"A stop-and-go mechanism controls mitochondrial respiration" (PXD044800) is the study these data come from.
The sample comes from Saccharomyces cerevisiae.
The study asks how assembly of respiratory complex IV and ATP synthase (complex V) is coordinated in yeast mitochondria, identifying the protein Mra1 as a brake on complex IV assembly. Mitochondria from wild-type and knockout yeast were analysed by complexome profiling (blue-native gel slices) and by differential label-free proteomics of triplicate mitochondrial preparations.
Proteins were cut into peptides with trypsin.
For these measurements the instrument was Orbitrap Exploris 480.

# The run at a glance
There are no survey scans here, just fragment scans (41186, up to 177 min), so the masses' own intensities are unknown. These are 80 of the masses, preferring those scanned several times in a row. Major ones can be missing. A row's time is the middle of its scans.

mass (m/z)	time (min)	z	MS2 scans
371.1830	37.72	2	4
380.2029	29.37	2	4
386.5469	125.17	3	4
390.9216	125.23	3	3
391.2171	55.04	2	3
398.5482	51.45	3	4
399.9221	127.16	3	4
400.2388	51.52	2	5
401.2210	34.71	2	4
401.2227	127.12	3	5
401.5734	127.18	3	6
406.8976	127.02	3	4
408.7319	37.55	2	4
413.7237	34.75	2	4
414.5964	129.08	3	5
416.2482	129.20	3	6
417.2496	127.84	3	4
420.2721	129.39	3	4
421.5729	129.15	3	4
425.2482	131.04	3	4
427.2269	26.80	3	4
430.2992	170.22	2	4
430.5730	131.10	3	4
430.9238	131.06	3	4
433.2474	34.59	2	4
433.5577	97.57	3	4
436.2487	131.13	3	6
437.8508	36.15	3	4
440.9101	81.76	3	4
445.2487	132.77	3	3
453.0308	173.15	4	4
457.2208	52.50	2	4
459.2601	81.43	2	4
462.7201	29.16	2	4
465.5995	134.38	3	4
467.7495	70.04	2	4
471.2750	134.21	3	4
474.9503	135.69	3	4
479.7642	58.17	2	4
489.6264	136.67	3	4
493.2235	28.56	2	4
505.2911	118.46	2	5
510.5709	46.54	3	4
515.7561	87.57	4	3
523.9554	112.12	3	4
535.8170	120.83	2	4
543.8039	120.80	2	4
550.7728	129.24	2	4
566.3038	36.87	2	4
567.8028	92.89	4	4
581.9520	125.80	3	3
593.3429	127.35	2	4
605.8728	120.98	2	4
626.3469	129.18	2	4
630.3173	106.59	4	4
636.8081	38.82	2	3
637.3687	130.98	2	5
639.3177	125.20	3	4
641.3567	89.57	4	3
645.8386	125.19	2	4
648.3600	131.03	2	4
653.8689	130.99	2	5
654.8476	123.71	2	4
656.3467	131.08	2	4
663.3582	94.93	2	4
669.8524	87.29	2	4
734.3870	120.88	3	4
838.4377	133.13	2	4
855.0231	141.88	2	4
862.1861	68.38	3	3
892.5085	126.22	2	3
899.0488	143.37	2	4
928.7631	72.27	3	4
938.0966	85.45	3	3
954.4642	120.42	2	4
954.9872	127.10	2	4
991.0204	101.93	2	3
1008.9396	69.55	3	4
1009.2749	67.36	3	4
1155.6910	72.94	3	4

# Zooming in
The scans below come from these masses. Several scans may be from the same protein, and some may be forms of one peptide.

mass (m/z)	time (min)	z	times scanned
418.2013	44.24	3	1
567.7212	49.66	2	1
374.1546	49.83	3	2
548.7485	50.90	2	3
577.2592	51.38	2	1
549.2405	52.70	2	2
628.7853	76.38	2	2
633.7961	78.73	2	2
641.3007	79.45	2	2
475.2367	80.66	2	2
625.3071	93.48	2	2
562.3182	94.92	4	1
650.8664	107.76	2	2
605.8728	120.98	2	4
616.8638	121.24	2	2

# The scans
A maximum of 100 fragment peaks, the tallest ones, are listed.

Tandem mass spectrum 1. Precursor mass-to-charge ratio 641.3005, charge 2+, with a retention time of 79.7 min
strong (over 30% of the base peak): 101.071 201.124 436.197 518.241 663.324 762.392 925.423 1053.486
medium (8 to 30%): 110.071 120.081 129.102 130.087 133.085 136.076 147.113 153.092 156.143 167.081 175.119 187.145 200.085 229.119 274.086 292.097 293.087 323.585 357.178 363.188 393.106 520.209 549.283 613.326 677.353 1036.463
Top candidate: DLQM(+31.99)VNITC(+57.02)R - probable
Fragment annotation: 663.324 y5 | 925.423 y7 | 201.124 a2 | 762.392 y6 | 436.197 y3 | 518.241 y8-H2O^2 | 1053.486 y8 | 101.071 imm Q | 1036.463 y8-NH3 | 520.209 b4 | 549.283 y4 | 229.119 b2 | 292.097 internal QM(+31.99) | 357.178 b3 | 175.119 y1

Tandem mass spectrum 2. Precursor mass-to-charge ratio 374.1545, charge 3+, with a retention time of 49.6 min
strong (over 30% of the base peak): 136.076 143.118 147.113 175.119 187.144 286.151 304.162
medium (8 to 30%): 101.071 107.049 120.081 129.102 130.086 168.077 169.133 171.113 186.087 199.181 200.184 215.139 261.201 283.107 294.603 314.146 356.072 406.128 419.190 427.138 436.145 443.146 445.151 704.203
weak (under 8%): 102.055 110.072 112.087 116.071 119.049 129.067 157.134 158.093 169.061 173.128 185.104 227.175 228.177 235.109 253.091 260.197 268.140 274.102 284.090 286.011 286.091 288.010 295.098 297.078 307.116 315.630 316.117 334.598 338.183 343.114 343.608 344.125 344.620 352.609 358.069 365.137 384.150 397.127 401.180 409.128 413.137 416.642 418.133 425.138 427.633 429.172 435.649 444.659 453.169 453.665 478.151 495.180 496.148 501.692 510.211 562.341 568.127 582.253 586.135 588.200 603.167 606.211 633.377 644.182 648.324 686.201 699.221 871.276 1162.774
Top candidate: TLGQDYDER and an aluminium ion in place of three protons (+23.958 Da), position not fixed by the fragments - probable
Fragment annotation: 187.144 a2 | 175.119 y1 | 304.162 y2 | 286.151 y2-H2O | 136.076 imm Y | 419.190 y3 | 101.071 imm Q | 215.139 b2 | 704.203 y5-NH3 | 445.151 y7-NH3^2 | 501.692 y8-NH3^2 | 112.087 imm R-NH3 | 158.093 y1-NH3 | 444.659 y7-H2O^2 | 453.665 y7^2 | 582.253 y4 | 102.055 imm E | 510.211 y8^2 | 416.642 y6-NH3^2 | 352.609 y5-NH3^2 | 401.180 y3-H2O

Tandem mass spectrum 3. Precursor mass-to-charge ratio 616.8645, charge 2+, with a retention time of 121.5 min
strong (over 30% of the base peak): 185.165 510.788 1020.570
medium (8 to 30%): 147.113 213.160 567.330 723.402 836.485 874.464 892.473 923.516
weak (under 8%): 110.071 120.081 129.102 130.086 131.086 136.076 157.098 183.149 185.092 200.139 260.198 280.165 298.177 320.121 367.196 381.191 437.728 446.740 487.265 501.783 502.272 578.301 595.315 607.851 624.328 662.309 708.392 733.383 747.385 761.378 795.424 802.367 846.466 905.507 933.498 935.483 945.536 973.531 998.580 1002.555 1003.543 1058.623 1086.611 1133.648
Top candidate: VLPSIVNEVLK and a sodium ion in place of a proton (+21.982 Da), position not fixed by the fragments - probable
Fragment annotation: 510.788 y9^2 | 1020.570 y9 | 185.165 a2 | 923.516 y8 | 874.464 b8 | 836.485 y7 | 147.113 y1 | 567.330 y10^2 | 213.160 b2 | 723.402 y6 | 185.092 internal PS | 846.466 a8 | 130.086 y1-NH3 | 129.102 y1-H2O | 1058.623 a10 | 973.531 b9 | 1086.611 b10 | 501.783 y9-H2O^2 | 157.098 internal PS-CO | 1002.555 y9-H2O | 260.198 y2 | 945.536 a9 | 624.328 y5 | 905.507 y8-H2O | 662.309 internal PSIVNE(+21.98) | 280.165 internal LPS-H2O | 1133.648 y10 | 502.272 y9-NH3^2 | 298.177 internal LPS | 1003.543 y9-NH3

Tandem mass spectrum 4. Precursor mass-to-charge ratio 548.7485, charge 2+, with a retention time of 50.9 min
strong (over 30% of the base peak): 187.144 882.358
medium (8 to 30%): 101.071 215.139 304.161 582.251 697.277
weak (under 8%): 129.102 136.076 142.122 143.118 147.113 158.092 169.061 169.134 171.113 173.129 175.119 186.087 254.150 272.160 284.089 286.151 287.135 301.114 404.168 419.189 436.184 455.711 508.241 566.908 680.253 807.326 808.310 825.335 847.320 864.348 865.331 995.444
Against scan 2, this peptide measures about 23.96 Da lighter. Recurring here: scan 2's b2, y1, y2, y3 and y4.
Top candidate: TLGQDYDER - confident
Fragment annotation: 882.358 y7 | 187.144 a2 | 304.161 y2 | 697.277 y5 | 582.251 y4 | 215.139 b2 | 101.071 imm Q | 865.331 y7-NH3 | 175.119 y1 | 825.335 y6 | 419.189 y3 | 995.444 y8 | 143.118 internal LG-CO | 808.310 y6-NH3 | 186.087 internal GQ | 301.114 internal GQD | 136.076 imm Y | 404.168 y6-H2O^2 | 272.160 b3 | 254.150 b3-H2O | 864.348 y7-H2O | 158.092 y1-NH3 | 171.113 internal LG | 286.151 y2-H2O | 680.253 y5-NH3 | 287.135 y2-NH3 | 807.326 y6-H2O

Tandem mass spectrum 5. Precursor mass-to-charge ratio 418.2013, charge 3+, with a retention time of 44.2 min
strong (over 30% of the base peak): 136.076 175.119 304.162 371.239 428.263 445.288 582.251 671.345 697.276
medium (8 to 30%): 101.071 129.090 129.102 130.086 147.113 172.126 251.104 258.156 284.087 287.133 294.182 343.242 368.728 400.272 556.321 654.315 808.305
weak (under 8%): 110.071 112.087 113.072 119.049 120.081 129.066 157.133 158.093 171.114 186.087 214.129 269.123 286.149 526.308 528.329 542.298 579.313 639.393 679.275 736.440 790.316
Relative to scan 4, the neutral mass is about 156.10 Da heavier. Shared peaks include that scan's y1, y2, y4 and y5. Moved by the same mass: scan 4's b2 to 371.239 (b3 here), b3 to 428.263 (b4 here).
Top candidate: RTLGQDYDER - confident
Fragment annotation: 304.162 y2 | 136.076 imm Y | 428.263 b4 | 371.239 b3 | 175.119 y1 | 697.276 y5 | 671.345 b6 | 582.251 y4 | 258.156 b2 | 343.242 a3 | 654.315 b6-NH3 | 101.071 imm Q | 556.321 b5 | 808.305 y6-NH3 | 287.133 y2-NH3 | 158.093 y1-NH3 | 286.149 y2-H2O | 679.275 y5-H2O | 112.087 imm R-NH3 | 186.087 internal GQ | 171.114 internal LG

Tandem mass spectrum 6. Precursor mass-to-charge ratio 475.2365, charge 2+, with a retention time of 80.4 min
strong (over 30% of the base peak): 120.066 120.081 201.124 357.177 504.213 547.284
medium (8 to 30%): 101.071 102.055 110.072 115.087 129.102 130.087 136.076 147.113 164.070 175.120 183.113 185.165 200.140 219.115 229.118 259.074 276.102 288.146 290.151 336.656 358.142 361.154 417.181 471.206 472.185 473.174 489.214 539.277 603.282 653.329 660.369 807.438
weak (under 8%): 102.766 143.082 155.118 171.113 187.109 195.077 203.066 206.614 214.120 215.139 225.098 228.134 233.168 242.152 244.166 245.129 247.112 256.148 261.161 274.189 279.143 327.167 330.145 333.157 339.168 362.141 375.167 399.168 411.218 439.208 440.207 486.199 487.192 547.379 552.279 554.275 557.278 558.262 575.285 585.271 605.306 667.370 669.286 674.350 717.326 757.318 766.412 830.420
Top candidate: DLQM(+15.99)VNIT - confident
Fragment annotation: 120.066 y1 | 201.124 a2 | 504.213 b4 | 357.177 b3 | 102.055 y1-H2O | 229.118 b2 | 101.071 imm Q | 603.282 b5 | 361.154 internal M(+15.99)VN | 489.214 internal QM(+15.99)VN | 653.329 b6-CH4SO | 585.271 b5-H2O | 575.285 y5-H2O | 766.412 b7-CH4SO | 717.326 b6 | 339.168 b3-H2O | 486.199 b4-H2O | 487.192 b4-NH3 | 215.139 y2-H2O

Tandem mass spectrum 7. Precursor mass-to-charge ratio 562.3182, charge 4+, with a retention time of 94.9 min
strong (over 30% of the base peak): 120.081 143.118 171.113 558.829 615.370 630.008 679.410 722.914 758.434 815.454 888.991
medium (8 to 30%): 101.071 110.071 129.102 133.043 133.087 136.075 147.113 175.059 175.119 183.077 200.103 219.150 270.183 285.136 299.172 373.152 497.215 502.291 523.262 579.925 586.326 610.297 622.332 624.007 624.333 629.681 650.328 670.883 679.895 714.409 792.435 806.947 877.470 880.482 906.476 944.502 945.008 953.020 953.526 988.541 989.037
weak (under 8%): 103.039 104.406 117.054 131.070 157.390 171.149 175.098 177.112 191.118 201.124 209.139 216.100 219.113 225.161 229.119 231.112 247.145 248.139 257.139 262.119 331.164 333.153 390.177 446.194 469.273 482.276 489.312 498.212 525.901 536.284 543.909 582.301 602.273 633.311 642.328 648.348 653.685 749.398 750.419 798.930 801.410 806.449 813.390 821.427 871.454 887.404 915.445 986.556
Top candidate: AVVAQFNASQLITQREKVSR with an M+1 precursor - confident
Fragment annotation: 143.118 a2 | 888.991 y15^2 | 815.454 y14^2 | 722.914 y12^2 | 171.113 b2 | 120.081 imm F | 615.370 y10^2 | 758.434 y13^2 | 558.829 y9^2 | 679.410 y11^2 | 101.071 imm Q | 502.291 y8^2 | 953.526 y16^2 isotope | 200.103 internal AQ | 945.008 y16-NH3^2 isotope | 880.482 y15-NH3^2 | 953.020 y16^2 | 175.119 y1 | 989.037 y17^2 isotope | 944.502 y16-NH3^2 | 299.172 internal VAQ | 270.183 b3 | 670.883 y11-NH3^2 | 714.409 y12-NH3^2 | 806.947 y14-NH3^2 | 988.541 y17^2 | 262.119 internal FN | 806.449 y14-H2O^2 | 333.153 internal FNA | 489.312 y4 | 390.177 internal QFN | 216.100 internal SQ | 469.273 b5 | 482.276 y12^3

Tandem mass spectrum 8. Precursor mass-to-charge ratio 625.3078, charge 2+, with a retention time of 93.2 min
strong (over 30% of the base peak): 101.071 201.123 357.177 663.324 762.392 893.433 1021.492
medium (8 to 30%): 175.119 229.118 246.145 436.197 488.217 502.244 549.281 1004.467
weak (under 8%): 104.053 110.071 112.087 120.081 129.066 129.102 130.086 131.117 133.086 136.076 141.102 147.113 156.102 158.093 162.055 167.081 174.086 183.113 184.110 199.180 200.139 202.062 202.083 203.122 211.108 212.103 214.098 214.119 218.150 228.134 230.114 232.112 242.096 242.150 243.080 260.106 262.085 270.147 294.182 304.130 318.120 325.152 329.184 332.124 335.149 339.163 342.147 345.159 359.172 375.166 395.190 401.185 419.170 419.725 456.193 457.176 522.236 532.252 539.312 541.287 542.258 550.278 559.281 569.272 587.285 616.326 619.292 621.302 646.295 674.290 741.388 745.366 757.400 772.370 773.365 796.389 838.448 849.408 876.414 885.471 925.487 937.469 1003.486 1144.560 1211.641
Against scan 1, this peptide measures about 31.99 Da lighter. Recurring here: scan 1's b2, b3, y1, y3, y4, y5 and y6. Moved by the same mass: scan 1's b4 to 488.217, y7 to 893.433, y8 to 1021.492.
Top candidate: DLQMVNITC(+57.02)R - confident
Fragment annotation: 893.433 y7 | 663.324 y5 | 762.392 y6 | 201.123 a2 | 101.071 imm Q | 357.177 b3 | 1021.492 y8 | 229.118 b2 | 502.244 y8-H2O^2 | 436.197 y3 | 1004.467 y8-NH3 | 549.281 y4 | 175.119 y1 | 488.217 b4 | 646.295 y5-NH3 | 335.149 y2 | 260.106 internal QM | 419.170 y3-NH3 | 318.120 y2-NH3 | 876.414 y7-NH3 | 232.112 internal QM-CO | 339.163 b3-H2O | 228.134 internal NI | 745.366 y6-NH3 | 242.150 internal LQ | 345.159 internal MVN | 559.281 y9-NH3^2 | 211.108 b2-H2O | 214.119 internal VN | 359.172 internal QMV | 1003.486 y8-H2O | 158.093 y1-NH3 | 200.139 internal NI-CO | 569.272 b5-H2O | 329.184 a3 | 262.085 internal TC(+57.02) | 532.252 y4-NH3 | 587.285 b5 | 112.087 imm R-NH3 | 104.053 imm M

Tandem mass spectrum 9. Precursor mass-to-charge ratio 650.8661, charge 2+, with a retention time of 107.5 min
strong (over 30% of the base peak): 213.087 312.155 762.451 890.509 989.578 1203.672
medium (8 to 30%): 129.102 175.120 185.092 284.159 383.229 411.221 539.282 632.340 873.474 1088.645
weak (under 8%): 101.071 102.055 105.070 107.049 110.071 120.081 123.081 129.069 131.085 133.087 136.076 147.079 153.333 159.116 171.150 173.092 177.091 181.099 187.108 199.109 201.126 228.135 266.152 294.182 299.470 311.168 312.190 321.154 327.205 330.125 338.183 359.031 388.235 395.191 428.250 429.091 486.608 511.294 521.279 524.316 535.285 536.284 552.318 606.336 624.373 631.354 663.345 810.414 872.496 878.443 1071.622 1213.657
Top candidate: PDVVQLPTIYR - confident
Fragment annotation: 890.509 y7 | 213.087 b2 | 989.578 y8 | 312.155 b3 | 762.451 y6 | 1203.672 y10 | 1088.645 y9 | 411.221 b4 | 175.120 y1 | 185.092 a2 | 383.229 a4 | 873.474 y7-NH3 | 632.340 y5-NH3 | 284.159 a3 | 539.282 b5 | 228.135 internal VQ | 136.076 imm Y | 631.354 y5-H2O | 101.071 imm Q | 872.496 y7-H2O | 552.318 y4 | 1071.622 y9-NH3 | 312.190 internal LPT | 321.154 y2-NH3 | 338.183 y2 | 199.109 internal PT | 535.285 y4-NH3 | 294.182 internal LPT-H2O | 181.099 internal PT-H2O | 327.205 internal VVQ

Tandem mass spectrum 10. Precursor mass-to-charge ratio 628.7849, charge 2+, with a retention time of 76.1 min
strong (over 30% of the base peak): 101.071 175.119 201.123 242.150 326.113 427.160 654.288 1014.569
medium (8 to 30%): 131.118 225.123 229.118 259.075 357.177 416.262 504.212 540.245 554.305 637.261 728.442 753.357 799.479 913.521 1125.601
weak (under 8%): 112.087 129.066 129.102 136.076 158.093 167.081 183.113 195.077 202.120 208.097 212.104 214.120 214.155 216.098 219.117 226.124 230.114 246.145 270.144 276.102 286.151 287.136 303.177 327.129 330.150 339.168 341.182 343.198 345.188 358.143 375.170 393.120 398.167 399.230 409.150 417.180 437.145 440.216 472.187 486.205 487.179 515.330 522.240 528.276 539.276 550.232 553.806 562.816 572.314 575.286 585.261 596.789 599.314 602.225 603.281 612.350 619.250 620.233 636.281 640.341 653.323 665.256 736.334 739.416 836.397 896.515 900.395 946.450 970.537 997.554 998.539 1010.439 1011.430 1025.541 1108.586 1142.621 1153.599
Against scan 8, the neutral mass is about 6.95 Da heavier. Shared peaks include scan 8's b2, b3 and y1. Moved by the same mass: that scan's y7 to 900.395.
Top candidate: DLQM(+15.99)VNITC(+47.98)R - probable
Fragment annotation: 175.119 y1 | 427.160 y3 | 201.123 a2 | 326.113 y2 | 654.288 y5 | 242.150 internal LQ | 101.071 imm Q | 540.245 y4 | 504.212 b4 | 357.177 b3 | 229.118 b2 | 753.357 y6 | 637.261 y5-NH3 | 276.102 internal QM(+15.99) | 900.395 y7 | 836.397 y7-CH4SO | 409.150 y3-H2O | 603.281 b5 | 339.168 b3-H2O | 375.170 internal QM(+15.99)V | 440.216 b4-CH4SO | 596.789 precursor-CH4SO^2 | 653.323 b6-CH4SO | 214.155 internal LQ-CO | 736.334 y6-NH3 | 1010.439 y8-H2O | 575.286 a5 | 214.120 internal VN | 158.093 y1-NH3 | 486.205 b4-H2O | 112.087 imm R-NH3 | 636.281 y5-H2O | 1011.430 y8-NH3

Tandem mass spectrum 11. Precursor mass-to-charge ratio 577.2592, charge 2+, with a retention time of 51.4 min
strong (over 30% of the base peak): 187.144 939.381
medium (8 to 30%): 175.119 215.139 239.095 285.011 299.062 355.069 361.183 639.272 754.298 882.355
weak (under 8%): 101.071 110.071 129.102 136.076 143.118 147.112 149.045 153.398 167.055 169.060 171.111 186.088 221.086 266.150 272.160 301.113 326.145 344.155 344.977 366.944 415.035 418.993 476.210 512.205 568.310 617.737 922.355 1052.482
Compared with scan 4, this peptide measures about 57.02 Da heavier. The peaks in common include that scan's b2, b3 and y1. Moved by the same mass: scan 4's y2 to 361.183, y3 to 476.210, y4 to 639.272, y5 to 754.298, y6 to 882.355.
Top candidate: TLGQDYDE(+57.02)R - likely
Fragment annotation: 939.381 y7 | 187.144 a2 | 361.183 y2 | 754.298 y5 | 639.272 y4 | 215.139 b2 | 882.355 y6 | 175.119 y1 | 101.071 imm Q | 922.355 y7-NH3 | 476.210 y3 | 136.076 imm Y | 186.088 internal GQ | 143.118 internal LG-CO | 301.113 internal GQD | 272.160 b3 | 344.155 y2-NH3 | 171.111 internal LG

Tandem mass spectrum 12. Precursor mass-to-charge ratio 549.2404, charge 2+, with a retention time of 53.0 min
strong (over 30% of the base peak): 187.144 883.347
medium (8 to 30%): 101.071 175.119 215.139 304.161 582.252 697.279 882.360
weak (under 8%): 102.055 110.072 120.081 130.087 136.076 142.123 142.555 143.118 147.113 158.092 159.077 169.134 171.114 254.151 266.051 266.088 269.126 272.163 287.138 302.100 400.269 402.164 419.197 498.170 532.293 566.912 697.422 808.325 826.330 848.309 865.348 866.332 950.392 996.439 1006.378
Against scan 4, this peptide measures about 0.98 Da heavier. The peaks in common include that scan's b2, b3, y1, y2, y4 and y5. Moved by the same mass: that scan's y6 to 826.330, y7 to 883.347.
Top candidate: TLGQ(+0.98)DYDER - confident
Fragment annotation: 883.347 y7 | 187.144 a2 | 304.161 y2 | 697.279 y5 | 582.252 y4 | 215.139 b2 | 175.119 y1 | 826.330 y6 | 143.118 internal LG-CO | 136.076 imm Y | 272.163 b3 | 102.055 imm E | 402.164 y3-NH3 | 254.151 b3-H2O | 158.092 y1-NH3 | 302.100 internal GQ(+0.98)D | 287.138 y2-NH3 | 171.114 internal LG

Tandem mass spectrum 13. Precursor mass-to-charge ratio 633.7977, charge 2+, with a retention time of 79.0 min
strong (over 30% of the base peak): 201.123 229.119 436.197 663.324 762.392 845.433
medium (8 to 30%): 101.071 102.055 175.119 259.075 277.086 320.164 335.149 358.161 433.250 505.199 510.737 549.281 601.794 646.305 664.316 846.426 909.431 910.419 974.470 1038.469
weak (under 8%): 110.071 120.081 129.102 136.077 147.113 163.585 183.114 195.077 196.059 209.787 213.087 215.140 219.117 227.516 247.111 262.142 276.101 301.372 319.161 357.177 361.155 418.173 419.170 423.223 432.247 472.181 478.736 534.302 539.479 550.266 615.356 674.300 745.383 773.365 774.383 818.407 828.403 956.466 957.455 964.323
Against scan 8, this peptide measures about 16.98 Da heavier. Recurring here: that scan's b2, y1, y2, y3, y4, y5 and y6. Moved by the same mass: scan 8's b4 to 505.199, y8 to 1038.469.
Top candidate: DLQ(+0.98)M(+15.99)VNITC(+57.02)R - probable
Fragment annotation: 663.324 y5 | 201.123 a2 | 762.392 y6 | 436.197 y3 | 229.119 b2 | 845.433 y7-CH4SO | 909.431 y7 | 358.161 b3 | 549.281 y4 | 974.470 y8-CH4SO | 1038.469 y8 | 175.119 y1 | 601.794 precursor-CH4SO^2 | 277.086 internal Q(+0.98)M(+15.99) | 505.199 b4 | 335.149 y2 | 510.737 y8-H2O^2 | 419.170 y3-NH3 | 219.117 internal M(+15.99)V-CO | 247.111 internal M(+15.99)V | 361.155 internal M(+15.99)VN | 215.140 internal IT

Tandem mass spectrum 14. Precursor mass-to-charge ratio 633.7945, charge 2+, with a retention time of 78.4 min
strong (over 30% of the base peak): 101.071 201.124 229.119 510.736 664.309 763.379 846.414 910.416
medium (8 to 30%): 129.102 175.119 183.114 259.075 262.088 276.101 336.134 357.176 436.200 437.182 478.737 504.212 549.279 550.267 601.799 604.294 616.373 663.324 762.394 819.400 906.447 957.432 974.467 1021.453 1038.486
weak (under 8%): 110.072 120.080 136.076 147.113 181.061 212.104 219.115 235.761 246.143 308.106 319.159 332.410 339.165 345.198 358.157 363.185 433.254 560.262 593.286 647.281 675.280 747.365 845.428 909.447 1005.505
The same precursor as scan 13. A modification may sit on another residue here, which would move the fragments between the two sites. Recurring here: scan 13's b2, y1, y3, y4 and y8.
Top candidate: DLQM(+15.99)VN(+0.98)ITC(+57.02)R - probable
Fragment annotation: 201.124 a2 | 664.309 y5 | 763.379 y6 | 846.414 y7-CH4SO | 510.736 y8-H2O^2 | 910.416 y7 | 101.071 imm Q | 229.119 b2 | 357.176 b3 | 1038.486 y8 | 175.119 y1 | 504.212 b4 | 601.799 precursor-CH4SO^2 | 436.200 y3 | 549.279 y4 | 1021.453 y8-NH3 | 262.088 internal TC(+57.02) | 276.101 internal QM(+15.99) | 647.281 y5-NH3 | 339.165 b3-H2O

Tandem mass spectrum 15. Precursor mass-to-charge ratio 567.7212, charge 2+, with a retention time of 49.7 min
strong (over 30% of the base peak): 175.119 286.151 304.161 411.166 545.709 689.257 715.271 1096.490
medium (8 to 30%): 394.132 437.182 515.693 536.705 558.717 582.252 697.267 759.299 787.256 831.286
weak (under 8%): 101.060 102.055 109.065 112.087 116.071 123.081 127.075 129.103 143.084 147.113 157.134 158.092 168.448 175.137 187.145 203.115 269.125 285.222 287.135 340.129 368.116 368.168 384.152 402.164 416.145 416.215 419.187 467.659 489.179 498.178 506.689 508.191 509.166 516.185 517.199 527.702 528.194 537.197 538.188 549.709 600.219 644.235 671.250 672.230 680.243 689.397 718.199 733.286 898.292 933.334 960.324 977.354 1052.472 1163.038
Compared with scan 4, this peptide measures about 37.95 Da heavier. The peaks in common include that scan's y1, y2, y3 and y4.
Top candidate: TLGQDYDER plus a calcium ion in place of two protons (+37.947 Da), site not determined - probable
Fragment annotation: 304.161 y2 | 175.119 y1 | 286.151 y2-H2O | 831.286 b7 | 558.717 precursor-H2O^2 | 582.252 y4 | 402.164 y3-NH3 | 112.087 imm R-NH3 | 419.187 y3 | 187.145 a2 | 517.199 y8^2 | 287.135 y2-NH3 | 158.092 y1-NH3 | 960.324 b8 | 718.199 y5-NH3 | 368.116 y5^2 | 508.191 y8-H2O^2 | 102.055 imm E

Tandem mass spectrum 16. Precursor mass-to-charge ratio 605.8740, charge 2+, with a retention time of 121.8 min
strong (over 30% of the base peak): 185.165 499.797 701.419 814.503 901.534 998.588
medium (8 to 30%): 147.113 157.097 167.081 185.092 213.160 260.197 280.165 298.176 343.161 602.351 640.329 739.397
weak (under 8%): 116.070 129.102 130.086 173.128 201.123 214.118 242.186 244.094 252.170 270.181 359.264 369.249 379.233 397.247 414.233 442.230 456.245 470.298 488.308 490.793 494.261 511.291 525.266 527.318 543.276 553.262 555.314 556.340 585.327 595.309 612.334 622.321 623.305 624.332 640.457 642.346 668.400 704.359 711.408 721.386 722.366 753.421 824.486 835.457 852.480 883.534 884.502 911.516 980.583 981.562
Compared with scan 3, the neutral mass is about 21.98 Da lighter. Shared peaks include scan 3's b2, y1 and y2. Moved by the same mass: that scan's b8 to 852.480, y5 to 602.351, y6 to 701.419, y7 to 814.503, y8 to 901.534.
Top candidate: VLPSIVNEVLK - confident
Fragment annotation: 499.797 y9^2 | 901.534 y8 | 998.588 y9 | 185.165 a2 | 701.419 y6 | 814.503 y7 | 185.092 internal PS | 602.351 y5 | 213.160 b2 | 640.329 internal PSIVNE | 157.097 internal PS-CO | 147.113 y1 | 298.176 internal LPS | 280.165 internal LPS-H2O | 260.197 y2 | 343.161 internal VNE | 167.081 internal PS-H2O | 397.247 b4 | 456.245 internal IVNE | 129.102 y1-H2O | 359.264 y3 | 852.480 b8 | 130.086 y1-NH3 | 488.308 y4 | 442.230 internal VNEV | 490.793 y9-H2O^2 | 369.249 a4 | 980.583 y9-H2O | 244.094 internal NE | 511.291 internal PSIVN | 981.562 y9-NH3 | 556.340 y10^2 | 824.486 a8 | 379.233 b4-H2O | 201.123 internal SI | 242.186 y2-H2O | 585.327 y5-NH3 | 173.128 internal SI-CO | 470.298 y4-H2O | 214.118 internal VN | 414.233 internal SIVN | 835.457 b8-NH3 | 884.502 y8-NH3

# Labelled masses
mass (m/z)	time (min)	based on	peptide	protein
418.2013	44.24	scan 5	RTLGQDYDER	PHB2
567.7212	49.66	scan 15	TLGQDYDER plus a calcium ion in place of two protons (+37.947 Da), site not determined	PHB2
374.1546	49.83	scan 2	TLGQDYDER, carrying an aluminium ion in place of three protons (+23.958 Da) at an undetermined site	PHB2
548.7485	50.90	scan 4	TLGQDYDER	PHB2
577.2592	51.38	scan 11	TLGQDYDE(+57.02)R (uncertain)	PHB2, if the peptide is right
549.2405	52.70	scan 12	TLGQ(+0.98)DYDER	PHB2
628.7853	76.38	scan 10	DLQM(+15.99)VNITC(+47.98)R	PHB2
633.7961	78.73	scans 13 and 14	DLQ(+0.98)M(+15.99)VNITC(+57.02)R	PHB2
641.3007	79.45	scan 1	DLQM(+31.99)VNITC(+57.02)R	PHB2
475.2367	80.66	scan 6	DLQM(+15.99)VNIT	PHB2
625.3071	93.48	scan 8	DLQMVNITC(+57.02)R	PHB2
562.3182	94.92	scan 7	AVVAQFNASQLITQREKVSR with an M+1 precursor	PHB2
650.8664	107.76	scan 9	PDVVQLPTIYR	PHB2
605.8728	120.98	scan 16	VLPSIVNEVLK	PHB2
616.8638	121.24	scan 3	VLPSIVNEVLK and a sodium ion in place of a proton (+21.982 Da), position not fixed by the fragments	PHB2

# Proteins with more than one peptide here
- Scans 1, 2, 3, 4, 5, 6, 7, 8, 9, 10, 12, 13, 14, 15 and 16: 7 peptides of Prohibitin-2 (PHB2, P50085). These scans cover residues 115-124 and 129-179 of its 310 residues. Scan 11 may belong here too.